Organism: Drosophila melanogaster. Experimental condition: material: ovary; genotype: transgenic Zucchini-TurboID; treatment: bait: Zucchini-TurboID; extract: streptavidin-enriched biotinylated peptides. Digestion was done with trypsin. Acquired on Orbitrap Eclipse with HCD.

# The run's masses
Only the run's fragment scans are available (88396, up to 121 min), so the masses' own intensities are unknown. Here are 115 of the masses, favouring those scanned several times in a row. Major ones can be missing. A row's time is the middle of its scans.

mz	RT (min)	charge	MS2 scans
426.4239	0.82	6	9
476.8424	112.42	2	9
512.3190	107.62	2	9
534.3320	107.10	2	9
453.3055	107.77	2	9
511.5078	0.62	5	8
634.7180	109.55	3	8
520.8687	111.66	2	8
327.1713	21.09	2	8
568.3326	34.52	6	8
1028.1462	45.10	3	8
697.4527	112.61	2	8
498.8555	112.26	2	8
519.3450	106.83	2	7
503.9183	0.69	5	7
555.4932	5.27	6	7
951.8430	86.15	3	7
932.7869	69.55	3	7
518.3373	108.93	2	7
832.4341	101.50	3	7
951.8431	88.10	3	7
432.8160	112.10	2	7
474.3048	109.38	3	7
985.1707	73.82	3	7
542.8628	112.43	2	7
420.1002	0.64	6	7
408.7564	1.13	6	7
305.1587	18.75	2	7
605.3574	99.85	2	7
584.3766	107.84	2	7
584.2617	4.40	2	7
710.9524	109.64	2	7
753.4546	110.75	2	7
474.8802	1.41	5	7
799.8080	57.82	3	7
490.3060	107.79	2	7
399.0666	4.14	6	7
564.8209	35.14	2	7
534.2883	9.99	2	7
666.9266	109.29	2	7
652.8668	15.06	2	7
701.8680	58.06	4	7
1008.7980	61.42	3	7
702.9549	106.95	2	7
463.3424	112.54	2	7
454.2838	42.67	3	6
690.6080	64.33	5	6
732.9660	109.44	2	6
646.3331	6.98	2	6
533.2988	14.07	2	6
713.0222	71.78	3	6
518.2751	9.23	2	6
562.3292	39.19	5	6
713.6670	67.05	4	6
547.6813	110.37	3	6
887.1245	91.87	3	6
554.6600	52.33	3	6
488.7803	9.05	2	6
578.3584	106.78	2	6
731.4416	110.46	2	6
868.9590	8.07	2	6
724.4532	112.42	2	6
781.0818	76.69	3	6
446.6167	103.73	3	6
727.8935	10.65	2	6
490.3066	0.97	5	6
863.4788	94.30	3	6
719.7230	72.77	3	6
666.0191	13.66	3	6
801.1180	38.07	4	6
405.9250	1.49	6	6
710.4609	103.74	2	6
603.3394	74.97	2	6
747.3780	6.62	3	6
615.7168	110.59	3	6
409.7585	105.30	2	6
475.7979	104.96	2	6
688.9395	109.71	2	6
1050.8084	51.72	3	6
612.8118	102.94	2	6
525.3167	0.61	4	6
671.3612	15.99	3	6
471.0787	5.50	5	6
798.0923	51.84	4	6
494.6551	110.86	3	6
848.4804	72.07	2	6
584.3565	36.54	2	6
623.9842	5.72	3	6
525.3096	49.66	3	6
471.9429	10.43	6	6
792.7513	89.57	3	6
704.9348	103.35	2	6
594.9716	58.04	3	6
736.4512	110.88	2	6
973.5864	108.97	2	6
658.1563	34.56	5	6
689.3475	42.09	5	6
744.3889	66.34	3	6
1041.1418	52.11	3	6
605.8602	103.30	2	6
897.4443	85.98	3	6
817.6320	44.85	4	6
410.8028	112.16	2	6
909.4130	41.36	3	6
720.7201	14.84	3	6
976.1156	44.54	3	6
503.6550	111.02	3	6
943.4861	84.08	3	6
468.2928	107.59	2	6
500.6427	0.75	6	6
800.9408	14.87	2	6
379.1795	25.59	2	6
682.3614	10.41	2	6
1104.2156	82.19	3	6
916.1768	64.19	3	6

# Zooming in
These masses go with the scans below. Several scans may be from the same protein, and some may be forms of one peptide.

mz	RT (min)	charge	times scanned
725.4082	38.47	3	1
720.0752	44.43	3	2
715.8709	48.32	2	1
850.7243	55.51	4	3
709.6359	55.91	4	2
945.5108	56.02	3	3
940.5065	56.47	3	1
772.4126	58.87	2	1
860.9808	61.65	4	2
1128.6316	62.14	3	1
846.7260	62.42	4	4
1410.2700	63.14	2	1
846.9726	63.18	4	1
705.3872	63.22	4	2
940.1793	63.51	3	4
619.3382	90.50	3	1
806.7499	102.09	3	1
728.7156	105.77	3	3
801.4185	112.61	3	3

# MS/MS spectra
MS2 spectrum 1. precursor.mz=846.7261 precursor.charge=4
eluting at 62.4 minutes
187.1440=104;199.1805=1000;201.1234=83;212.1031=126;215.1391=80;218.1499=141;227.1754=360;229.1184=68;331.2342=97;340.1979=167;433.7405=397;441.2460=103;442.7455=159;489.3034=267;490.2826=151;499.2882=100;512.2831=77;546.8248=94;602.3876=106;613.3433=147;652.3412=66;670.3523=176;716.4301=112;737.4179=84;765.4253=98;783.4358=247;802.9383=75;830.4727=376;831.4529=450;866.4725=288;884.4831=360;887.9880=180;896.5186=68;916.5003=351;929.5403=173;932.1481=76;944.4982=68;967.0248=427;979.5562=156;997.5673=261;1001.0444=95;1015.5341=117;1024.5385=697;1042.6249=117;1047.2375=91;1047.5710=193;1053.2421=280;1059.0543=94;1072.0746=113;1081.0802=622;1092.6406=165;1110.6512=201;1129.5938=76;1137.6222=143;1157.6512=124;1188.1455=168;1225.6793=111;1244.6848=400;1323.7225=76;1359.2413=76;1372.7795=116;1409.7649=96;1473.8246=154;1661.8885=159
Peaks accounted for: 199.18 a2, 1024.54 y20^2+, 1081.08 y21^2+, 831.45 y16^2+, 967.02 y19^2+, 1244.68 y12, 830.47 y8, 227.18 b2, 916.50 y18^2+, 1053.24 y31^3+, 489.30 y5, 1110.65 b11, 887.99 y17^2+, 929.54 y9, 1188.15 y23^2+, 340.20 int(PNK), 1092.64 b11-18, 1661.89 y16, 1473.82 y14, 1137.62 y22^2+, 218.15 y2, 212.10 int(PN), 1157.65 y11, 1015.53 y20-18^2+, 1042.62 y10, 1372.78 y13, 1072.07 y21-18^2+, 716.43 y7, 602.39 y6, 187.14 int(TL-28), 441.25 int(PNKT), 331.23 y3, 1409.76 y28^2+, 546.82 b11-18^2+, 737.42 y14^2+, 201.12 y2-17, 215.14 int(TL), 512.28 int(PNKTA), 1323.72 y26^2+, 1359.24 y27^2+, 802.94 y15^2+, 896.52 b9, 229.12 int(ID)
Top candidate: LIPNKTAGTLTIIDTGIGMTKSDLVNNLGTIAK (confidence 99%)
Protein: Heat shock protein 83 (Hsp83, P02828)

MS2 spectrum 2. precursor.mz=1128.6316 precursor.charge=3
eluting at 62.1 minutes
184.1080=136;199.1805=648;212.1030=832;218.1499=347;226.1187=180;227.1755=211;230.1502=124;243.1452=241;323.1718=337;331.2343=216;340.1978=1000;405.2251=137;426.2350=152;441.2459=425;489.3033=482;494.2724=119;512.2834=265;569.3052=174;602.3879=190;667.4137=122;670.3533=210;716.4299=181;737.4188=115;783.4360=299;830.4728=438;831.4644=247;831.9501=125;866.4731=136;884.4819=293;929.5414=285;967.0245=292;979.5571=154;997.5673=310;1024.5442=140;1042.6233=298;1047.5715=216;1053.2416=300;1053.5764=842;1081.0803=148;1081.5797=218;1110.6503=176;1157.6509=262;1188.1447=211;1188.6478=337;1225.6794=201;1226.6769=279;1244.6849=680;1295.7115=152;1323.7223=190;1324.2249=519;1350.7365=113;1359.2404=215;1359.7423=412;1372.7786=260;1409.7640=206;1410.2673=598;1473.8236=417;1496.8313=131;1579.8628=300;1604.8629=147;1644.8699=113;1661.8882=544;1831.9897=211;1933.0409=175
Same neutral mass as scan 1, at another charge and at about the same time. Recurring here: that scan's y19^2+, y20^2+, y21^2+, y23^2+, y26^2+, y27^2+, y28^2+ and y31^3+.
Peaks accounted for: 340.20 int(PNK), 1053.58 y31^3+ M+1, 212.10 int(PN), 1244.68 y12, 199.18 a2, 1410.27 y28^2+ M+1, 1661.89 y16, 1324.22 y26^2+ M+1, 489.30 y5, 830.47 y8, 441.25 int(PNKT), 1473.82 y14, 1359.74 y27^2+ M+1, 218.15 y2, 1188.65 y23^2+ M+1, 1053.24 y31^3+, 1042.62 y10, 967.02 y19^2+, 929.54 y9, 1226.68 y12-18, 512.28 int(PNKTA), 1157.65 y11, 1372.78 y13, 243.15 int(NK), 1081.58 y21^2+ M+1, 331.23 y3, 1359.24 y27^2+, 227.18 b2, 1831.99 y18, 1188.14 y23^2+, 1409.76 y28^2+, 1323.72 y26^2+, 602.39 y6, 716.43 y7, 1110.65 b11, 1933.04 y19, 569.31 int(PNKTAG), 1081.08 y21^2+, 1604.86 y15, 1024.54 y20^2+, 184.11 int(PN-28), 230.15 int(KT), 667.41 b6, 737.42 y14^2+, 1350.74 y27-17^2+, 1644.87 y16-17
Top candidate: LIPNKTAGTLTIIDTGIGMTKSDLVNNLGTIAK (confidence 99%)
Protein: Heat shock protein 83 (Hsp83, P02828)

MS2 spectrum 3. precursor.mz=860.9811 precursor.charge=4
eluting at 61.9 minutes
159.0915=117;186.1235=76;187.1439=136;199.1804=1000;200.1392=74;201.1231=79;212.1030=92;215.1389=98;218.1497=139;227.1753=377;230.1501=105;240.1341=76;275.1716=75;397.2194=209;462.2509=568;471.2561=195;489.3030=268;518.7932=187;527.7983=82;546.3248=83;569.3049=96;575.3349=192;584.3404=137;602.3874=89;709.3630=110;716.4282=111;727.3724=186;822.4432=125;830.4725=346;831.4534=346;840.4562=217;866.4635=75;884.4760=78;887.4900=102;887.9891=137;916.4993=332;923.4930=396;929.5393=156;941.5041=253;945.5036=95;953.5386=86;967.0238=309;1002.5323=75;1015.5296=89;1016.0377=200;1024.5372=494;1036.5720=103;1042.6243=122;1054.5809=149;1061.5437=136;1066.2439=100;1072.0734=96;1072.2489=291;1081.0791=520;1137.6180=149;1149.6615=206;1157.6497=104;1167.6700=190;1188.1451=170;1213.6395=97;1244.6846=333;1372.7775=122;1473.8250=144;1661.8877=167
Compared with scan 1, this peptide measures about 57.02 Da heavier. Recurring here: scan 1's y16^2+, y17^2+, y18^2+, y19^2+, y20^2+, y21^2+, y22^2+ and y23^2+. Moved by the same mass, divided by the ion's charge: scan 1's b9 to 953.54, b11 to 1167.67, y31^3+ to 1072.25.
Peaks accounted for: 199.18 a2, 1081.08 y21^2+, 1024.54 y20^2+, 227.18 b2, 830.47 y8, 831.45 y16^2+, 1244.68 y12, 916.50 y18^2+, 967.02 y19^2+, 1072.25 y31^3+, 489.30 y5, 397.22 int(PNK(cam)), 1149.66 b11-18, 1016.04 y20-18^2+ M+1, 575.33 b11-18^2+, 1167.67 b11, 1188.15 y23^2+, 1661.89 y16, 929.54 y9, 1137.62 y22^2+, 1473.83 y14, 218.15 y2, 584.34 b11^2+, 887.99 y17^2+, 187.14 int(TL-28), 822.44 y16-18^2+, 1042.62 y10, 1372.78 y13, 716.43 y7, 230.15 int(TK), 1157.65 y11, 215.14 int(TL), 1072.07 y21-18^2+, 569.30 int(PNK(cam)TA), 212.10 int(PN), 1015.53 y20-18^2+, 602.39 y6, 953.54 b9, 201.12 y2-17, 200.14 y2-18
Top candidate: LIPNK(cam)TAGTLTIIDTGIGMTKSDLVNNLGTIAK (confidence 65%)
Protein: Heat shock protein 83 (Hsp83, P02828), if the peptide is right

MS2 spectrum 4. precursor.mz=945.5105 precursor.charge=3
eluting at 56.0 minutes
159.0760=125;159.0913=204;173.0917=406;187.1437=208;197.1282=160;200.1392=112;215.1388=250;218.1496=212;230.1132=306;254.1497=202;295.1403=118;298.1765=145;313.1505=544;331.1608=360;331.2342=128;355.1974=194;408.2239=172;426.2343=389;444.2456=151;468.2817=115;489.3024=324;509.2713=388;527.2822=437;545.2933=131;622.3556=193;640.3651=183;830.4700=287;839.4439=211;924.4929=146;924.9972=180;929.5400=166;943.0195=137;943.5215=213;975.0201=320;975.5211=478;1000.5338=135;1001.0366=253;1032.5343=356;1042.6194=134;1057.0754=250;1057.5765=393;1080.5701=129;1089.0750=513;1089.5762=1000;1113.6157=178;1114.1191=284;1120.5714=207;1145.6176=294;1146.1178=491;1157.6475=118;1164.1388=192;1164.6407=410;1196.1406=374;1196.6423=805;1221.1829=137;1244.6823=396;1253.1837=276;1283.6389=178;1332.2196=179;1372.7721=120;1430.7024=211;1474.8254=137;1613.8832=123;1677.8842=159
Relative to scan 2, this peptide measures about 549.36 Da lighter. Shared peaks include that scan's y2, y3, y5, y8, y9, y10, y12 and y13.
Peaks accounted for: 1089.58 y21^2+ M+1, 1196.64 b13-18, 313.15 b4-18, 1089.08 y21^2+, 1146.12 y22^2+ M+1, 975.52 y19^2+ M+1, 527.28 b6-18, 1164.64 y23-64^2+ M+1, 173.09 b2, 1244.68 y12, 1057.58 y21-64^2+ M+1, 426.23 b5-18, 1196.14 y23^2+, 331.16 b4, 1032.53 y20^2+, 489.30 y5, 975.02 y19^2+, 230.11 b3, 1145.62 y22^2+, 830.47 y8, 1114.12 y22-64^2+ M+1, 1001.04 y20-64^2+ M+1, 1057.08 y21-64^2+, 215.14 int(TL), 943.52 y19-64^2+ M+1, 218.15 y2, 839.44 b17^2+, 187.14 int(TL-28), 1164.14 y23-64^2+, 640.37 b7-18, 925.00 y18^2+ M+1, 1113.62 y22-64^2+, 929.54 y9, 197.13 int(TL-18), 1677.88 b17, 444.25 b5, 924.49 y18^2+, 943.02 y19-64^2+, 1000.53 y20-64^2+, 1042.62 y10, 545.29 b6, 1080.57 y21-17^2+, 331.23 y3, 159.08 int(GT), 1613.88 y16-64, 1372.77 y13, 1157.65 b12, 200.14 y2-18
Top candidate: TAGTLTIIDTGIGM(ox)TKSDLVNNLGTIAK (confidence 99%)
Protein: Heat shock protein 83 (Hsp83, P02828)

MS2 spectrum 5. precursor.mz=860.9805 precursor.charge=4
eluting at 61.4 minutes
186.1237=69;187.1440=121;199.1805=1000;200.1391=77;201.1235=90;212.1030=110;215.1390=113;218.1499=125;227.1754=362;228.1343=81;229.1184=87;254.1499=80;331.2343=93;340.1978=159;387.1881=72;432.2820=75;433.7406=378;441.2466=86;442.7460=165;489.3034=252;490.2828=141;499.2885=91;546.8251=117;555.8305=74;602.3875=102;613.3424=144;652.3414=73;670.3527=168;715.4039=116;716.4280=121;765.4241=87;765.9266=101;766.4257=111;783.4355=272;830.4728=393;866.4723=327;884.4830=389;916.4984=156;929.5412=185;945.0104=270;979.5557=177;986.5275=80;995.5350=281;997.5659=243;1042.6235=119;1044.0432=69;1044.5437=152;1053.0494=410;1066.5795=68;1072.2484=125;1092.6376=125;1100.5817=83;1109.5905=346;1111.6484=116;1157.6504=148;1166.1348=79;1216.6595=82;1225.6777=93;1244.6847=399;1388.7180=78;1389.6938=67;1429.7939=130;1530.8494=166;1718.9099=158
Against scan 1, the neutral mass is about 57.02 Da heavier. The peaks in common include scan 1's y5, y6, y7, y8, y9, y10, y11 and y12. Moved by the same mass, divided by the ion's charge: scan 1's y13 to 1429.79, y14 to 1530.85, y14^2+ to 765.93, y16 to 1718.91, y17^2+ to 916.50.
Peaks accounted for: 199.18 a2, 1053.05 y20^2+, 1244.68 y12, 830.47 y8, 227.18 b2, 1109.59 y21^2+, 995.54 y19^2+, 945.01 y18^2+, 489.30 y5, 929.54 y9, 1530.85 y14, 340.20 int(PNK), 1718.91 y16, 916.50 y17^2+, 1044.54 y20-17^2+, 1157.65 y11, 1429.79 y13, 1072.25 y31^3+, 218.15 y2, 1092.64 b11-18, 716.43 y7, 187.14 int(TL-28), 1042.62 y10, 546.83 b11-18^2+, 715.40 y13^2+, 215.14 int(TL), 766.43 y14^2+ M+1, 212.10 int(PN), 602.39 y6, 765.93 y14^2+, 331.23 y3, 201.12 y2-17, 229.12 int(ID), 441.25 int(PNKT), 1100.58 y21-18^2+, 1216.66 y23^2+, 228.13 int(NL), 986.53 y19-18^2+, 1166.13 y22^2+, 200.14 y2-18, 432.28 y4, 555.83 b11^2+, 387.19 int(IDTG), 1044.04 y20-18^2+
Top candidate: LIPNKTAGTLTIIDTGIGMTK(cam)SDLVNNLGTIAK (confidence 90%)
Protein: Heat shock protein 83 (Hsp83, P02828)

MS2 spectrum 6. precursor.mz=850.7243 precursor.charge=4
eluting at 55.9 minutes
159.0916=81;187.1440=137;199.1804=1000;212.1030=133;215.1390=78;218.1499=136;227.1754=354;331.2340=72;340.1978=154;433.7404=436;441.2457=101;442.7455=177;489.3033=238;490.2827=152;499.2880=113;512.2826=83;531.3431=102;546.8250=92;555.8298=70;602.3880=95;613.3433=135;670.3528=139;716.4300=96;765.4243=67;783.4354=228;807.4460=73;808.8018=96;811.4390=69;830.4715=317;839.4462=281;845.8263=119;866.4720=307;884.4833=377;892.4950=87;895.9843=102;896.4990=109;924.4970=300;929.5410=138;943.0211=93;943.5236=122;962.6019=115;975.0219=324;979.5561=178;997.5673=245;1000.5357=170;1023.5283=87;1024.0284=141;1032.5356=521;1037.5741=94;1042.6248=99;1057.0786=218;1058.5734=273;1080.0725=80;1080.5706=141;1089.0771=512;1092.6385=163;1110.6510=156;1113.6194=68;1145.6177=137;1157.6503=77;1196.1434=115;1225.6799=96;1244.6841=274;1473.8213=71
Compared with scan 1, this peptide measures about 15.99 Da heavier. The peaks in common include that scan's y6, y7, y8, y9, y10, y11, y12 and y14. Moved by the same mass, divided by the ion's charge: scan 1's y16^2+ to 839.45, y17^2+ to 895.98, y18^2+ to 924.50, y19^2+ to 975.02, y20^2+ to 1032.54.
Peaks accounted for: 199.18 a2, 1032.54 y20^2+, 1089.08 y21^2+, 227.18 b2, 975.02 y19^2+, 830.47 y8, 924.50 y18^2+, 839.45 y16^2+, 1244.68 y12, 1058.57 y31^3+, 489.30 y5, 1057.08 y21-64^2+, 1000.54 y20-64^2+, 1092.64 b11-18, 1110.65 b11, 340.20 int(PNK), 1080.57 y21-17^2+, 1024.03 y20-17^2+, 929.54 y9, 187.14 int(TL-28), 1145.62 y22^2+, 218.15 y2, 212.10 int(PN), 943.52 y19-64^2+ M+1, 1196.14 y23^2+, 895.98 y17^2+, 441.25 int(PNKT), 1042.62 y10, 716.43 y7, 602.39 y6, 943.02 y19-64^2+, 546.83 b11-18^2+, 892.50 y18-64^2+, 1023.53 y20-18^2+, 512.28 int(PNKTA), 1080.07 y21-18^2+, 215.14 int(TL), 1157.65 y11, 807.45 y16-64^2+, 331.23 y3, 1473.82 y14, 555.83 b11^2+, 1113.62 y22-64^2+
Top candidate: LIPNKTAGTLTIIDTGIGM(ox)TKSDLVNNLGTIAK (confidence 99%)
Protein: Heat shock protein 83 (Hsp83, P02828)

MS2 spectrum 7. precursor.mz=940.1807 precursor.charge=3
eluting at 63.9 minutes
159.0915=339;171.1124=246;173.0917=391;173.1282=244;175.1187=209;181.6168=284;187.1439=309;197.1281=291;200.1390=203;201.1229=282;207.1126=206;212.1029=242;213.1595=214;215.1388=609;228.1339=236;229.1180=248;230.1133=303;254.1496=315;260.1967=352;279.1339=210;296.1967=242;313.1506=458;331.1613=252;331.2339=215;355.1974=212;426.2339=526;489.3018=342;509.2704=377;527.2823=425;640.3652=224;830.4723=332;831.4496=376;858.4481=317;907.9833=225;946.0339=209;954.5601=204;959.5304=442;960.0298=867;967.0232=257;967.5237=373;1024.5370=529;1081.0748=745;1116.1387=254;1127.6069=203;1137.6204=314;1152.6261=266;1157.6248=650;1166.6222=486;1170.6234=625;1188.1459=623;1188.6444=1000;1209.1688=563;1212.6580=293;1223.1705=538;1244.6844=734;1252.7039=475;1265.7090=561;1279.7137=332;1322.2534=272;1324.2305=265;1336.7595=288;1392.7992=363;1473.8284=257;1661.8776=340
Against scan 4, the neutral mass is about 15.99 Da lighter. Shared peaks include that scan's b2, b3, b4, y3, y5, y8 and y12. Moved by the same mass, divided by the ion's charge: that scan's b17 to 1661.88, b17^2+ to 831.45, y19^2+ to 967.02, y20^2+ to 1024.54, y21^2+ to 1081.07.
Peaks accounted for: 1188.64 y23^2+ M+1, 1081.07 y21^2+, 1244.68 y12, 1188.15 y23^2+, 1024.54 y20^2+, 426.23 b5-18, 313.15 b4-18, 527.28 b6-18, 173.09 b2, 831.45 b17^2+, 967.52 y19^2+ M+1, 489.30 y5, 1661.88 b17, 830.47 y8, 1137.62 y22^2+, 230.11 b3, 201.12 y2-17, 967.02 y19^2+, 1473.83 y14, 331.16 b4, 212.10 b3-18, 228.13 int(GIG), 907.98 y18-17^2+, 640.37 b7-18, 331.23 y3, 200.14 y2-18
Top candidate: TAGTLTIIDTGIGMTKSDLVNNLGTIAK (confidence 99%)
Protein: Heat shock protein 83 (Hsp83, P02828)

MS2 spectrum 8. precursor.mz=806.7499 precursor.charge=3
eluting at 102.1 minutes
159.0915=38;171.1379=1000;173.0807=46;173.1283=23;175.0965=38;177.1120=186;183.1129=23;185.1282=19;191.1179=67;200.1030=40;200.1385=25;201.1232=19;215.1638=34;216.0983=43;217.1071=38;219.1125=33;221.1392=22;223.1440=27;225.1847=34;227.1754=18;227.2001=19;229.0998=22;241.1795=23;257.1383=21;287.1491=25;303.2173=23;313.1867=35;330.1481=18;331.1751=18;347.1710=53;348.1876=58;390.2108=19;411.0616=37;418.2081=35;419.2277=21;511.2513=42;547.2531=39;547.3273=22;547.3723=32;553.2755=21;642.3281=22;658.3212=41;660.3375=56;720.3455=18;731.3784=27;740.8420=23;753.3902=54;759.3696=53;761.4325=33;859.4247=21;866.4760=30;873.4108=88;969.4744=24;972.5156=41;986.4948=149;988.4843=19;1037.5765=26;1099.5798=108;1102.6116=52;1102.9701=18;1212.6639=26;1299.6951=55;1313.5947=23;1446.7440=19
Peaks accounted for: 986.49 y8, 1099.58 y9, 873.41 y7, 191.12 a2, 348.19 y3, 660.34 b6, 1299.70 y11, 759.37 y6, 347.17 b3, 511.25 y4, 972.52 b9, 658.32 y5, 547.25 b5, 313.19 int(IAQ), 418.21 b4, 219.11 b2, 731.38 b7, 1212.66 y10, 969.47 y8-17, 642.33 b6-18, 859.42 b8, 1446.74 y12, 390.21 a4, 330.15 b3-17
Top candidate: AFQAEIAQLM(ox)SLIINTFYSNK (confidence 99%)
Protein: Heat shock protein 83 (Hsp83, P02828)

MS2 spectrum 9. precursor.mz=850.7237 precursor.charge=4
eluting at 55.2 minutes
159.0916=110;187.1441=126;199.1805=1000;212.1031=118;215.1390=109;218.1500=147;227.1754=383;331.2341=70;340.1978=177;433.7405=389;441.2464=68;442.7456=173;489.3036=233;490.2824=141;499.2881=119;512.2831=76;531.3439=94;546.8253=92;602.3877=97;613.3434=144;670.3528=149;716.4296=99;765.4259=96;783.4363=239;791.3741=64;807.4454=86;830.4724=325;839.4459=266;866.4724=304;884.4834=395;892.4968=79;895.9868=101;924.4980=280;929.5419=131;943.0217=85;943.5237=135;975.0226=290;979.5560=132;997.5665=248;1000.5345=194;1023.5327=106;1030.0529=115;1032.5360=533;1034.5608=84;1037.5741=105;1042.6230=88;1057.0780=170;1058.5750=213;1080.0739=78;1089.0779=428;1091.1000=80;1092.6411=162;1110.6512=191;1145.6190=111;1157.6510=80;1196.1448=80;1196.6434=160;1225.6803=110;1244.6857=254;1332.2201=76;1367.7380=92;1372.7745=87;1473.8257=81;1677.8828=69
Same precursor as scan 6. Recurring here: scan 6's y17^2+, y18^2+, y19^2+, y20^2+, y21^2+, y22^2+, y23^2+ and y31^3+.
Peaks accounted for: 199.18 a2, 1032.54 y20^2+, 1089.08 y21^2+, 227.18 b2, 830.47 y8, 975.02 y19^2+, 924.50 y18^2+, 839.45 y16^2+, 1244.69 y12, 489.30 y5, 1058.58 y31^3+, 1000.53 y20-64^2+, 1110.65 b11, 340.20 int(PNK), 1057.08 y21-64^2+, 1092.64 b11-18, 1196.64 y23^2+ M+1, 218.15 y2, 943.52 y19-64^2+ M+1, 929.54 y9, 187.14 int(TL-28), 212.10 int(PN), 1145.62 y22^2+, 215.14 int(TL), 1023.53 y20-18^2+, 895.99 y17^2+, 716.43 y7, 602.39 y6, 546.83 b11-18^2+, 1042.62 y10, 1372.77 y13, 807.45 y16-64^2+, 943.02 y19-64^2+, 1473.83 y14, 1157.65 y11, 1196.14 y23^2+, 892.50 y18-64^2+, 1080.07 y21-18^2+, 512.28 int(PNKTA), 331.23 y3, 1677.88 y16, 441.25 int(PNKT)
Top candidate: LIPNKTAGTLTIIDTGIGM(ox)TKSDLVNNLGTIAK (confidence 99%)
Protein: Heat shock protein 83 (Hsp83, P02828)

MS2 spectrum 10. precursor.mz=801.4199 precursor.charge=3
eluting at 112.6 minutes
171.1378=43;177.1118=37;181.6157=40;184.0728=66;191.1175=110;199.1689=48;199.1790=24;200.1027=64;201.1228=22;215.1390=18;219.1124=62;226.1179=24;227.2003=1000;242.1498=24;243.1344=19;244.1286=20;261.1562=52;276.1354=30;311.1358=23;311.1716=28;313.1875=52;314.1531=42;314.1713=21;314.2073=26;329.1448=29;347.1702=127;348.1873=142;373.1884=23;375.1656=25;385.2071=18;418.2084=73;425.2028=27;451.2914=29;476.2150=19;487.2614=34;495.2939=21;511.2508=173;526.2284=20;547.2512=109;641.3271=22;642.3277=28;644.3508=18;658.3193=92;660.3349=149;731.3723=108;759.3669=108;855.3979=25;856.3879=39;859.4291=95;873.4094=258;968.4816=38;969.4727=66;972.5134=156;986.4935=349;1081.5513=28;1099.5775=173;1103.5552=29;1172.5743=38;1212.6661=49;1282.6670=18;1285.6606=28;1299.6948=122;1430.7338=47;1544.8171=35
Against scan 8, the neutral mass is about 15.99 Da lighter. The peaks in common include that scan's y4, y5, y6, y7, y8, y9, y10 and y11. Moved by the same mass: scan 8's y12 to 1430.73.
Peaks accounted for: 986.49 y8, 873.41 y7, 511.25 y4, 1099.58 y9, 972.51 b9, 660.33 b6, 348.19 y3, 347.17 b3, 1299.69 y11, 191.12 a2, 547.25 b5, 731.37 b7, 759.37 y6, 859.43 b8, 658.32 y5, 418.21 b4, 969.47 y8-17, 200.10 int(QA), 219.11 b2, 261.16 y2, 313.19 int(IAQ), 1212.67 y10, 1430.73 y12, 856.39 y7-17, 1172.57 b11-18, 968.48 y8-18, 276.14 int(FQ), 1103.56 b10, 329.14 int(QAE), 1285.66 b12-18, 642.33 b6-18, 314.21 int(SLI), 855.40 y7-18, 242.15 int(QL), 373.19 int(QLM), 311.14 int(QAE-18), 201.12 int(SL), 314.17 int(AEI), 244.13 y2-17, 526.23 int(NTFY), 243.13 int(EI), 476.22 int(FQAE), 215.14 int(EI-28), 385.21 int(AEIA), 1282.67 y11-17
Top candidate: AFQAEIAQLMSLIINTFYSNK (confidence 99%)
Protein: Heat shock protein 83 (Hsp83, P02828)

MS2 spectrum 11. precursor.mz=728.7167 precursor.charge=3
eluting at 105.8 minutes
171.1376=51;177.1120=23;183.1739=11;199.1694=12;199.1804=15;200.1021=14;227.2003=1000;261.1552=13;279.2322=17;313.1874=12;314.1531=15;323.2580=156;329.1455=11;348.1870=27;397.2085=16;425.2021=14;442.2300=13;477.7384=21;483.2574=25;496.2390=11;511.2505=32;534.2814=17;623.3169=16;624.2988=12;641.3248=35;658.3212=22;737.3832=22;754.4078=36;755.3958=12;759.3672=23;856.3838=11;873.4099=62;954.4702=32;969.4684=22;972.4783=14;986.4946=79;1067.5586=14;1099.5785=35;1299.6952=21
Compared with scan 10, the neutral mass is about 218.11 Da lighter. The peaks in common include that scan's y3, y4, y5, y6, y7, y8, y9 and y11. Moved by the same mass: that scan's b4 to 200.10 (b2 here), b5 to 329.15 (b3 here), b6 to 442.23 (b4 here), b8 to 641.32 (b6 here), b9 to 754.41 (b7 here).
Peaks accounted for: 986.49 y8, 873.41 y7, 754.41 b7, 1099.58 y9, 641.32 b6, 954.47 b9-18, 511.25 y4, 348.19 y3, 759.37 y6, 658.32 y5, 737.38 b7-17, 969.47 y8-17, 1299.70 y11, 623.32 b6-18, 1067.56 b10-18, 972.48 b9, 425.20 b4-17, 200.10 b2, 442.23 b4, 261.16 y2, 313.19 int(IAQ), 624.30 b6-17, 496.24 b5-17, 856.38 y7-17, 329.15 b3
Top candidate: QAEIAQLMSLIINTFYSNK (confidence 99%)
Protein: Heat shock protein 83 (Hsp83, P02828)

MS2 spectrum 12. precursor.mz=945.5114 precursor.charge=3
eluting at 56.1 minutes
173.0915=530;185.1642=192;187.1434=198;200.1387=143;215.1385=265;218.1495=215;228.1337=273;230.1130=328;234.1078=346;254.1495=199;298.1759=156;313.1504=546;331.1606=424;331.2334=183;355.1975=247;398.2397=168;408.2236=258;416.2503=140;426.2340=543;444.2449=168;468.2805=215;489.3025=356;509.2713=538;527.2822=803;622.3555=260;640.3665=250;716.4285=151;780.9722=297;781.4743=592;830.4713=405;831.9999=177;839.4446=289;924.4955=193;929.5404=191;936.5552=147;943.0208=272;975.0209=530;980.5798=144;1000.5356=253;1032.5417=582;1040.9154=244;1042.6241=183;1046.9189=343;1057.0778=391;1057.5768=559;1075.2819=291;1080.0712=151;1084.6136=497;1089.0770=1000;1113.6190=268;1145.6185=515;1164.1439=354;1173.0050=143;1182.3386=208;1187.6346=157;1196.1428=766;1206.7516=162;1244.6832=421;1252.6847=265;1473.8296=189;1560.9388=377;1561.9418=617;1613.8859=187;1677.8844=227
Same precursor as scan 4 and at about the same time. The peaks in common include that scan's y10, y12, y18^2+, y19^2+, y20^2+, y21^2+, y22^2+ and y23^2+.
Peaks accounted for: 1089.08 y21^2+, 527.28 b6-18, 1196.14 y23^2+, 1032.54 y20^2+, 1057.58 y21-64^2+ M+1, 313.15 b4-18, 426.23 b5-18, 975.02 y19^2+, 173.09 b2, 1145.62 y22^2+, 331.16 b4, 1244.68 y12, 830.47 y8, 1057.08 y21-64^2+, 489.30 y5, 1164.14 y23-64^2+, 230.11 b3, 839.44 b17^2+, 228.13 int(NL), 943.02 y19-64^2+, 1113.62 y22-64^2+, 1252.68 y24^2+, 215.14 int(TL), 1000.54 y20-64^2+, 640.37 b7-18, 1677.88 b17, 218.15 y2, 187.14 int(TL-28), 924.50 y18^2+, 929.54 y9, 1473.83 y14, 1613.89 y16-64, 331.23 y3, 1042.62 y10, 444.24 b5, 1187.63 y23-17^2+, 1080.07 y21-18^2+, 716.43 y7, 200.14 y2-18, 416.25 a5
Top candidate: TAGTLTIIDTGIGM(ox)TKSDLVNNLGTIAK (confidence 99%)
Protein: Heat shock protein 83 (Hsp83, P02828)

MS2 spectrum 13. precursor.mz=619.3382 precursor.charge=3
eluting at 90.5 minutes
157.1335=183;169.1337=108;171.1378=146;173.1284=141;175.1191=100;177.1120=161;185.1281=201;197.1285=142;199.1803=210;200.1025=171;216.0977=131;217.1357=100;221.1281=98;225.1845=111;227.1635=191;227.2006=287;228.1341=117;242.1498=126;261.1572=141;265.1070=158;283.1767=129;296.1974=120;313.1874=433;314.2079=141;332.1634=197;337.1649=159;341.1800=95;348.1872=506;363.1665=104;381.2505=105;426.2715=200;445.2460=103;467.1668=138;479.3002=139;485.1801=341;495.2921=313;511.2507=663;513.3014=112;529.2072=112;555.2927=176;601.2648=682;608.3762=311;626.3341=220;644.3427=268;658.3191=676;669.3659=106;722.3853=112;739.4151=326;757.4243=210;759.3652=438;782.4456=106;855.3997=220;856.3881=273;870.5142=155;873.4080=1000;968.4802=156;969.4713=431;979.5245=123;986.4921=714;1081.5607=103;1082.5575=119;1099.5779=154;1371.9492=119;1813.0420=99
Relative to scan 11, this peptide measures about 328.14 Da lighter. Shared peaks include that scan's y2, y3, y4, y5, y6, y7, y8 and y9. Shifted by that mass: that scan's b6 to 313.19 (b3 here), b7 to 426.27 (b4 here), b9 to 644.34 (b6 here).
Peaks accounted for: 873.41 y7, 986.49 y8, 658.32 y5, 511.25 y4, 348.19 y3, 759.37 y6, 313.19 b3, 969.47 y8-17, 739.42 b7-18, 856.39 y7-17, 644.34 b6, 855.40 y7-18, 626.33 b6-18, 757.42 b7, 185.13 b2, 426.27 b4, 332.16 int(LMS), 157.13 a2, 200.10 int(AQ), 968.48 y8-18, 870.51 b8, 1099.58 y9, 261.16 y2, 314.21 int(SLI), 216.10 int(NT), 242.15 int(QL), 296.20 int(SLI-18), 1082.56 y9-17, 228.13 int(IN), 363.17 int(NTF), 445.25 int(LMSL), 1081.56 y9-18
Top candidate: IAQLMSLIINTFYSNK (confidence 98%)
Protein: Heat shock protein 83 (Hsp83, P02828)

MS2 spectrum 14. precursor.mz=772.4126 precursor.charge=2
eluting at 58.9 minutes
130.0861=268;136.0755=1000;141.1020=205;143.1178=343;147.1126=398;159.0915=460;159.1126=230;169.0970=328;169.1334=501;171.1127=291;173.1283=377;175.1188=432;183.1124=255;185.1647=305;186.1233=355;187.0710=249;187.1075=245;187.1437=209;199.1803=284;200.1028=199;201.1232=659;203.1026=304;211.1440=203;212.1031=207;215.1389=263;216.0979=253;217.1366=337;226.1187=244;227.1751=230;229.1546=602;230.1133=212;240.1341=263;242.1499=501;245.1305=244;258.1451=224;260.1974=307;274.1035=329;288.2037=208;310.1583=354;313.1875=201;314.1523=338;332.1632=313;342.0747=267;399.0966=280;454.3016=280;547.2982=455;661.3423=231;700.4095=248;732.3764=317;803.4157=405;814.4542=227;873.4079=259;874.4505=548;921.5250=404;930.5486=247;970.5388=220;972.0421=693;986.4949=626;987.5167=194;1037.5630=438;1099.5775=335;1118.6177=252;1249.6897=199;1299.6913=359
Relative to scan 13, this peptide measures about 312.18 Da lighter. Shared peaks include scan 13's y7, y8 and y9. Moved by the same mass: scan 13's b6 to 332.16 (b3 here).
Peaks accounted for: 136.08 immonium Y, 986.49 y8, 147.11 y1, 1299.69 y11, 314.15 b3-18, 217.14 a2, 1099.58 y9, 332.16 b3, 454.30 int(LIIN), 130.09 y1-17, 873.41 y7, 245.13 b2
Top candidate: LMSLIINTFYSNK (confidence 99%)
Protein: Heat shock protein 83 (Hsp83, P02828)

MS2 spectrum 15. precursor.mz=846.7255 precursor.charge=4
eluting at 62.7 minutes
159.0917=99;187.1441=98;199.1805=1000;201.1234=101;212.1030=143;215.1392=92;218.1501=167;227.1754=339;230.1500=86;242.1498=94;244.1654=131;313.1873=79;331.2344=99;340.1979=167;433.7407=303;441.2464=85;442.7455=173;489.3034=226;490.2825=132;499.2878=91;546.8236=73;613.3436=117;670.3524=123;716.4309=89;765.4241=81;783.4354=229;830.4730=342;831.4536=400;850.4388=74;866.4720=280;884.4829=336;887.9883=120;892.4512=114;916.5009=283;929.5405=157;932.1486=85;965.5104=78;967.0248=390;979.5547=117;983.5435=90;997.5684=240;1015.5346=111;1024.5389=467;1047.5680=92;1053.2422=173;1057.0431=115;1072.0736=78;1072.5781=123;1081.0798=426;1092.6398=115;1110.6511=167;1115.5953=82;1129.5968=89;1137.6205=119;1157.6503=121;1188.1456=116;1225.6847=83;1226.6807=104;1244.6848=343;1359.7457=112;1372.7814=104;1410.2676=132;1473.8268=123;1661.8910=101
Same neutral mass as scan 2, at another charge. Shared peaks include scan 2's y13, y14, y16, y19^2+, y20^2+, y21^2+, y23^2+ and y31^3+.
Peaks accounted for: 199.18 a2, 1024.54 y20^2+, 1081.08 y21^2+, 831.45 y16^2+, 967.02 y19^2+, 1244.68 y12, 830.47 y8, 227.18 b2, 916.50 y18^2+, 489.30 y5, 1053.24 y31^3+, 1110.65 b11, 340.20 int(PNK), 218.15 y2, 929.54 y9, 212.10 int(PN), 1072.58 y21-18^2+ M+1, 1473.83 y14, 1157.65 y11, 887.99 y17^2+, 1137.62 y22^2+, 1188.15 y23^2+, 1092.64 b11-18, 1015.53 y20-18^2+, 1226.68 y12-18, 1372.78 y13, 201.12 y2-17, 1661.89 y16, 331.23 y3, 187.14 int(TL-28), 215.14 int(TL), 716.43 y7, 230.15 int(KT), 441.25 int(PNKT), 1072.07 y21-18^2+, 546.82 b11-18^2+
Top candidate: LIPNKTAGTLTIIDTGIGMTKSDLVNNLGTIAK (confidence 99%)
Protein: Heat shock protein 83 (Hsp83, P02828)

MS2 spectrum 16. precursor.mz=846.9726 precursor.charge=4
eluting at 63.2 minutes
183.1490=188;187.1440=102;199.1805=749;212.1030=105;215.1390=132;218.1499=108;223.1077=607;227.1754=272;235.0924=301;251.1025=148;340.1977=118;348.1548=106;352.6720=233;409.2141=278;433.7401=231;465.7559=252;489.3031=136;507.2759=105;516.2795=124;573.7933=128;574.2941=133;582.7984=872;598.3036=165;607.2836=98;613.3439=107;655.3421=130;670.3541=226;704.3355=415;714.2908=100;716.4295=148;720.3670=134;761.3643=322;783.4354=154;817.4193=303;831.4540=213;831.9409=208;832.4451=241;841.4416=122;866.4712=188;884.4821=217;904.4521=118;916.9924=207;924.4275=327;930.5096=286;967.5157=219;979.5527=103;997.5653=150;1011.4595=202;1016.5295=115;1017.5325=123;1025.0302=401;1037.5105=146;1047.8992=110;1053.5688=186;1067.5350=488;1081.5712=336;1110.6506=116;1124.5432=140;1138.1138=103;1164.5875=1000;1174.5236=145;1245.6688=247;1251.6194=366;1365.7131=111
Relative to scan 1, this peptide measures about 0.99 Da heavier. Recurring here: that scan's b2, b11, y2, y5 and y7. Moved by the same mass, divided by the ion's charge: scan 1's y8 to 831.45, y12 to 1245.67, y16^2+ to 831.94, y18^2+ to 916.99, y19^2+ to 967.52.
Peaks accounted for: 199.18 a2, 1025.03 y20^2+, 1081.57 y21^2+, 227.18 b2, 1245.67 y12, 832.45 y16^2+ M+1, 967.52 y19^2+, 831.45 y8, 831.94 y16^2+, 916.99 y18^2+, 1053.57 y31^3+, 716.43 y7, 489.30 y5, 340.20 int(PNK), 1110.65 b11, 218.15 y2, 1138.11 y22^2+
Top candidate: LIPNKTAGTLTIIDTGIGMTKSDLVN(deam)NLGTIAK (confidence 80%)
Protein: Heat shock protein 83 (Hsp83, P02828), if the peptide is right

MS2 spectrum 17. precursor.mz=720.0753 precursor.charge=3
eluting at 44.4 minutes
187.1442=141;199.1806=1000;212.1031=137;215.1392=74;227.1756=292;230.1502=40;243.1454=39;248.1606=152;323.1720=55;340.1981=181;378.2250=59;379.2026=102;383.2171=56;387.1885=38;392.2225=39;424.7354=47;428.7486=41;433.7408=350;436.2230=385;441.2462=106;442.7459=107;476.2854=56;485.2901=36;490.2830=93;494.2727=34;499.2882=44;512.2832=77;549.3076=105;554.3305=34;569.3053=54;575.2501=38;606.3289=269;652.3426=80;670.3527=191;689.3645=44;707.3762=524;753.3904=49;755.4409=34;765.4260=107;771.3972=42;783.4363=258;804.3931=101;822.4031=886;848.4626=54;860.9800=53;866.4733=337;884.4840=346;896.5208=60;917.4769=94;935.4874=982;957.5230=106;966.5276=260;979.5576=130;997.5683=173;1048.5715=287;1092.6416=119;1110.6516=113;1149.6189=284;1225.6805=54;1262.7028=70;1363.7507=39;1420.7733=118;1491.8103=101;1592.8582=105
Compared with scan 15, the neutral mass is about 1225.67 Da lighter. Recurring here: scan 15's b2 and b11. Moved by the same mass: that scan's y14 to 248.16 (y2 here), y16 to 436.22 (y4 here).
Peaks accounted for: 199.18 a2, 935.49 y9, 822.40 y8, 707.38 y7, 436.22 y4, 227.18 b2, 1048.57 y10, 1149.62 y11, 606.33 y6, 966.53 y19^2+, 340.20 int(PNK), 248.16 y2, 187.14 int(TL-28), 212.10 int(PN), 1092.64 b11-18, 1420.77 y14, 1110.65 b11, 441.25 int(PNKT), 957.52 y19-18^2+, 1592.86 y16, 549.31 y5, 379.20 y3, 1491.81 y15, 804.39 y8-18, 917.48 y9-18, 512.28 int(PNKTA), 215.14 int(TL), 1262.70 y12, 896.52 b9, 569.31 int(PNKTAG), 860.98 y17^2+, 689.36 y7-18, 230.15 y2-18, 1363.75 y13, 243.15 int(NK), 387.19 int(IDTG)
Top candidate: LIPNKTAGTLTIIDTGIGMTK (confidence 99%)
Protein: Heat shock protein 83 (Hsp83, P02828)

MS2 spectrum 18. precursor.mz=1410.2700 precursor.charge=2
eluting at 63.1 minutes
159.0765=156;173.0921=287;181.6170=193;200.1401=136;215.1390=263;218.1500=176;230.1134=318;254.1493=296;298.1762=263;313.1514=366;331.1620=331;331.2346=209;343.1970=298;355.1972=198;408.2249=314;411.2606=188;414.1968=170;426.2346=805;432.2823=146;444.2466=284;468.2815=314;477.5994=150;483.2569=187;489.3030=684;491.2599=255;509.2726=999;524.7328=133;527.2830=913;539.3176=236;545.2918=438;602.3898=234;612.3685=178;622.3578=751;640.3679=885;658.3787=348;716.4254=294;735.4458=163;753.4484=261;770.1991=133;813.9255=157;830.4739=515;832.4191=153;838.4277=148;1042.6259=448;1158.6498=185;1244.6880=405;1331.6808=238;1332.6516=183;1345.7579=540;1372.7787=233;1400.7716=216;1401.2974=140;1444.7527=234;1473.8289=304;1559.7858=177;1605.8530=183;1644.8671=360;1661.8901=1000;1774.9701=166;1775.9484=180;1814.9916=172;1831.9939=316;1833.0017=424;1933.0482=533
Peaks accounted for: 1661.89 b17, 527.28 b6-18, 640.37 b7-18, 426.23 b5-18, 489.30 y5, 1933.05 y19, 830.47 y8, 1042.63 y10, 545.29 b6, 1833.00 y18 M+1, 1244.69 y12, 313.15 b4-18, 1644.87 b17-17, 658.38 b7, 331.16 b4, 230.11 b3, 1831.99 y18, 1473.83 y14, 343.20 int(AGTL), 716.43 y7, 173.09 b2, 444.25 b5, 215.14 int(TL), 753.45 b8-18, 602.39 y6, 1372.78 y13, 1400.77 precursor-18^2+, 331.23 y3, 218.15 y2, 1774.97 y17, 159.08 int(GT), 432.28 y4, 200.14 y2-18
Top candidate: TAGTLTIIDTGIGMTKSDLVNNLGTIAK isolated at M+1 (confidence 99%)
Protein: Heat shock protein 83 (Hsp83, P02828)

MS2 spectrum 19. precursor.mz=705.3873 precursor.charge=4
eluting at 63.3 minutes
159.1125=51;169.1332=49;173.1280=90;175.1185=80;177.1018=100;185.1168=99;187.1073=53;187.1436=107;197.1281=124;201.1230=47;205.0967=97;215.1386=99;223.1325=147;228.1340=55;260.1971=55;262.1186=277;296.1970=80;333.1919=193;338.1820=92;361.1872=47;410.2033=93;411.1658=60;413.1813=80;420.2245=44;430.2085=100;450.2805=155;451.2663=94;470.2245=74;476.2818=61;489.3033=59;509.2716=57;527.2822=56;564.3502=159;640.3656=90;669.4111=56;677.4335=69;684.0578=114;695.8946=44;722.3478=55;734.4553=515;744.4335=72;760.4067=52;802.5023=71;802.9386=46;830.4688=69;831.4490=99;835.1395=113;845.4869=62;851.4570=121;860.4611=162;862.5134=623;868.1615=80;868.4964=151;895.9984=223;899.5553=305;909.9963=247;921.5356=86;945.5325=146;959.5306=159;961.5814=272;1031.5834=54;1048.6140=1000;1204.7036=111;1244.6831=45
Same neutral mass as scan 7, in a different charge state. Recurring here: that scan's b17^2+, y5, y8 and y12.
Peaks accounted for: 831.45 b17^2+, 640.37 b7-18, 830.47 y8, 489.30 y5, 527.28 b6-18, 201.12 y2-17, 802.94 y15^2+, 1244.68 y12
Top candidate: TAGTLTIIDTGIGMTKSDLVNNLGTIAK (confidence 60%)
Protein: Heat shock protein 83 (Hsp83, P02828), if the peptide is right
Likely co-fragmented peptide: GFGVSVQGIIIYR/2 at m/z 704.90, with 175.12 y1, 205.10 b2, 262.12 b3, 338.18 y2, 361.19 b4, 451.27 y3, 564.35 y4, 677.43 y5, 734.46 y6, 862.51 y7, 961.58 y8, 1048.61 y9, 1204.70 y11

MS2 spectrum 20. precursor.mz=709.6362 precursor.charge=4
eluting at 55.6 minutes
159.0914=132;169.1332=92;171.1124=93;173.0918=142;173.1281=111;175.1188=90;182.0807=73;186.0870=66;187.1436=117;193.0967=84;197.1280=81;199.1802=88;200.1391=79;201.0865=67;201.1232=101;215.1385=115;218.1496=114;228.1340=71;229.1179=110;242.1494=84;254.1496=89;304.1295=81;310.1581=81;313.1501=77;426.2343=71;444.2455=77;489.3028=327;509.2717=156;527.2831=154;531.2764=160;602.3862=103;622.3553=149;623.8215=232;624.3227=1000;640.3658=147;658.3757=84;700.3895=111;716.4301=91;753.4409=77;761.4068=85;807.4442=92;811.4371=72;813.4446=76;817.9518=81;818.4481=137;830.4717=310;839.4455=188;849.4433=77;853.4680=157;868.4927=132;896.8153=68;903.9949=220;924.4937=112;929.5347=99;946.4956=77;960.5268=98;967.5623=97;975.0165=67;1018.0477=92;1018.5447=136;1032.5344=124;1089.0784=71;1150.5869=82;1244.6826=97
Peaks accounted for: 489.30 y5, 830.47 y8, 839.45 b17^2+, 527.28 b6-18, 640.37 b7-18, 173.09 b2, 1032.53 y20^2+, 218.15 y2, 924.49 y18^2+, 602.39 y6, 201.12 y2-17, 929.53 y9, 1244.68 y12, 716.43 y7, 658.38 b7, 200.14 y2-18, 313.15 b4-18, 444.25 b5, 813.44 y8-17, 426.23 b5-18, 228.13 int(GIG), 1089.08 y21^2+, 975.02 y19^2+
Top candidate: TAGTLTIIDTGIGM(ox)TKSDLVNNLGTIAK isolated at M+1 (confidence 99%)
Protein: Heat shock protein 83 (Hsp83, P02828)

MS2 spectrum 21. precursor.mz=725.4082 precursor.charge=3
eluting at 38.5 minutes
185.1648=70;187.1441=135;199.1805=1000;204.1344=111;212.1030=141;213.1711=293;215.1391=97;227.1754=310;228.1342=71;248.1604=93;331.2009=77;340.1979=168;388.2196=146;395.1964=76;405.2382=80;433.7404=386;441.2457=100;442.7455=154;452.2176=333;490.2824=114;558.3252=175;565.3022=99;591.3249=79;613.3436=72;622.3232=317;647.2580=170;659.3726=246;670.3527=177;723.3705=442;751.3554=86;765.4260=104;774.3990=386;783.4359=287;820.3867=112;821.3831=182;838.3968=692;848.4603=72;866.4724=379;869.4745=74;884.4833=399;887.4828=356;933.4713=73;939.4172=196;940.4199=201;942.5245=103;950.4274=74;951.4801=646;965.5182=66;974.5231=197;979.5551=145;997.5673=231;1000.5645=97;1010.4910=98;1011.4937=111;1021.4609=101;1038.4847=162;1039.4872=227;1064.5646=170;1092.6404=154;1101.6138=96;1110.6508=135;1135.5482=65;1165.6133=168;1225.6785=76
Relative to scan 17, this peptide measures about 16.00 Da heavier. The peaks in common include scan 17's b2, b11 and y2. Shifted by that mass: scan 17's y3 to 395.20, y4 to 452.22, y5 to 565.30, y6 to 622.32, y7 to 723.37.
Peaks accounted for: 199.18 a2, 838.40 y8, 951.48 y9, 723.37 y7, 774.40 y8-64, 887.48 y9-64, 452.22 y4, 622.32 y6, 227.18 b2, 659.37 y7-64, 974.52 y19^2+, 558.33 y6-64, 1064.56 y10, 340.20 int(PNK), 1165.61 y11, 1092.64 b11-18, 388.22 y4-64, 212.10 int(PN), 187.14 int(TL-28), 1110.65 b11, 820.39 y8-18, 942.52 y19-64^2+, 441.25 int(PNKT), 565.30 y5, 1000.56 y10-64, 215.14 int(TL), 1101.61 y11-64, 248.16 y2, 395.20 y3, 933.47 y9-18, 228.13 int(GIG), 965.52 y19-18^2+
Top candidate: LIPNKTAGTLTIIDTGIGM(ox)TK (confidence 99%)
Protein: Heat shock protein 83 (Hsp83, P02828)
Likely co-fragmented peptide: RSSFIC(cam)MGVIAEGC(cam)SEAIGK/3 at m/z 724.68, with 204.13 y2, 591.32 b5, 751.36 b6, 821.38 y8, 939.42 b8, 950.43 y9, 1021.46 y10, 1038.48 b9

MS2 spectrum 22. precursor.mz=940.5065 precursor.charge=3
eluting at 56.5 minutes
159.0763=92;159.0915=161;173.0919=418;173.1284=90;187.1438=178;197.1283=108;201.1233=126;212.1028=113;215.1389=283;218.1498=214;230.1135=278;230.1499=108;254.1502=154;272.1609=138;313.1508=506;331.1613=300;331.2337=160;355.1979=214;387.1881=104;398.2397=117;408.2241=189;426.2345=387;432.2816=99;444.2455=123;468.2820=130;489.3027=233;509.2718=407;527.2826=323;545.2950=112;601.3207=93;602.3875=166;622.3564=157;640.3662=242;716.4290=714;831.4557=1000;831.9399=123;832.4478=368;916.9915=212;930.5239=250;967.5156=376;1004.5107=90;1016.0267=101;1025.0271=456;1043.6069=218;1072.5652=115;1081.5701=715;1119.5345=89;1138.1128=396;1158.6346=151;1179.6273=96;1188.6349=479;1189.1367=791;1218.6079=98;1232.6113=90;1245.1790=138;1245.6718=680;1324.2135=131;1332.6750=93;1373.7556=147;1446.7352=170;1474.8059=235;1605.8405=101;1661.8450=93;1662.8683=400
Against scan 7, the neutral mass is about 0.98 Da heavier. Recurring here: scan 7's b2, b3, b4, y3 and y5. Shifted by that mass, divided by the ion's charge: scan 7's y8 to 831.46, y12 to 1245.67, y14 to 1474.81, y19^2+ to 967.52, y20^2+ to 1025.03.
Peaks accounted for: 831.46 y8, 1189.14 y23^2+ M+1, 1081.57 y21^2+, 716.43 y7, 1245.67 y12, 313.15 b4-18, 1188.63 y23^2+, 1025.03 y20^2+, 173.09 b2, 1662.87 y16, 1138.11 y22^2+, 426.23 b5-18, 967.52 y19^2+, 527.28 b6-18, 331.16 b4, 215.14 int(TL), 230.11 b3, 930.52 y9, 640.37 b7-18, 1474.81 y14, 489.30 y5, 1043.61 y10, 218.15 y2, 916.99 y18^2+, 187.14 int(TL-28), 602.39 y6, 331.23 y3, 254.15 int(GTL-18), 1158.63 y11, 1373.76 y13, 1245.18 y24^2+, 272.16 int(GTL), 1324.21 y26^2+, 201.12 y2-17, 444.25 b5, 831.94 y16^2+, 1072.57 y21-18^2+, 212.10 b3-18, 545.30 b6, 230.15 int(TK), 197.13 int(TL-18), 387.19 int(IDTG), 1016.03 y20-18^2+, 1605.84 y15, 432.28 y4, 1179.63 y23-18^2+, 159.08 int(GT)
Top candidate: TAGTLTIIDTGIGMTKSDLVN(deam)NLGTIAK (confidence 95%)
Protein: Heat shock protein 83 (Hsp83, P02828)

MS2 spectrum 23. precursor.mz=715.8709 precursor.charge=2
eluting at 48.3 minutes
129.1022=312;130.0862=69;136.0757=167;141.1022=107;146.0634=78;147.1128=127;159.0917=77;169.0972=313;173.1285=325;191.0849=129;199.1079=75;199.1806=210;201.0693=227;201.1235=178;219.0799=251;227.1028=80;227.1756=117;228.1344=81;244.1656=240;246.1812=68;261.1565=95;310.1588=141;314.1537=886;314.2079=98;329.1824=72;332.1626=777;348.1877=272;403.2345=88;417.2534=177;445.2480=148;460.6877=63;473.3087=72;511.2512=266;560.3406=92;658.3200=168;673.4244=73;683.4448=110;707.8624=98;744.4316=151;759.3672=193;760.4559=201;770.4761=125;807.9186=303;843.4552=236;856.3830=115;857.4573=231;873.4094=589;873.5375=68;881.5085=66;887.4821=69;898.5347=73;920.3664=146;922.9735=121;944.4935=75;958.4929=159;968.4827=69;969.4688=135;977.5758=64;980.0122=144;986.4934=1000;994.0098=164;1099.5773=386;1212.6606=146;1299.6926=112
Relative to scan 14, this peptide measures about 113.08 Da lighter. Recurring here: scan 14's y1, y7, y8, y9 and y11. Shifted by that mass: scan 14's b3 to 219.08 (b2 here).
Peaks accounted for: 986.49 y8, 314.15 b3-18, 332.16 b3, 873.41 y7, 1099.58 y9, 173.13 int(SL-28), 129.10 y1-18, 348.19 y3, 511.25 y4, 219.08 b2, 201.07 b2-18, 199.18 int(LI-28), 759.37 y6, 201.12 int(SL), 417.25 a4, 658.32 y5, 136.08 immonium Y, 445.25 b4, 1212.66 y10, 969.47 y8-17, 191.08 a2, 147.11 y1, 227.18 int(LI), 856.38 y7-17, 1299.69 y11, 314.21 int(SLI), 261.16 y2, 228.13 int(IN), 329.18 int(INT), 968.48 y8-18, 130.09 y1-17
Top candidate: MSLIINTFYSNK (confidence 99%)
Protein: Heat shock protein 83 (Hsp83, P02828)

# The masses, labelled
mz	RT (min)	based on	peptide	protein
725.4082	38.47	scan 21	LIPNKTAGTLTIIDTGIGM(ox)TK	Hsp83
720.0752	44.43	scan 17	LIPNKTAGTLTIIDTGIGMTK	Hsp83
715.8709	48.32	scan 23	MSLIINTFYSNK	Hsp83
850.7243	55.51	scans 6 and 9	LIPNKTAGTLTIIDTGIGM(ox)TKSDLVNNLGTIAK	Hsp83
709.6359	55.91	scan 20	TAGTLTIIDTGIGM(ox)TKSDLVNNLGTIAK isolated at M+1	Hsp83
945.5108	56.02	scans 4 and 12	TAGTLTIIDTGIGM(ox)TKSDLVNNLGTIAK	Hsp83
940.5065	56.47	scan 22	TAGTLTIIDTGIGMTKSDLVN(deam)NLGTIAK	Hsp83
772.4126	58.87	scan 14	LMSLIINTFYSNK	Hsp83
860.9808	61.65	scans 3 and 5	LIPNKTAGTLTIIDTGIGMTK(cam)SDLVNNLGTIAK	Hsp83
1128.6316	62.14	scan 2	LIPNKTAGTLTIIDTGIGMTKSDLVNNLGTIAK	Hsp83
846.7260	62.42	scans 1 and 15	LIPNKTAGTLTIIDTGIGMTKSDLVNNLGTIAK	Hsp83
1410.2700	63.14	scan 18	TAGTLTIIDTGIGMTKSDLVNNLGTIAK isolated at M+1	Hsp83
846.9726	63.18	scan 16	LIPNKTAGTLTIIDTGIGMTKSDLVN(deam)NLGTIAK (uncertain)	Hsp83, if the peptide is right
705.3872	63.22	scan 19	TAGTLTIIDTGIGMTKSDLVNNLGTIAK (uncertain)	Hsp83, if the peptide is right
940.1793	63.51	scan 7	TAGTLTIIDTGIGMTKSDLVNNLGTIAK	Hsp83
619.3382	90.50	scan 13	IAQLMSLIINTFYSNK	Hsp83
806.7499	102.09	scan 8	AFQAEIAQLM(ox)SLIINTFYSNK	Hsp83
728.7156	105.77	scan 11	QAEIAQLMSLIINTFYSNK	Hsp83
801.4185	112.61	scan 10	AFQAEIAQLMSLIINTFYSNK	Hsp83

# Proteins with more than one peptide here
- Scans 1, 2, 4, 5, 6, 7, 8, 9, 10, 11, 12, 13, 14, 15, 17, 18, 20, 21, 22 and 23: 8 peptides of Heat shock protein 83 (Hsp83, P02828). These scans cover residues 9-29 and 68-100 of its 717 residues. Scans 3, 16 and 19 may belong here too.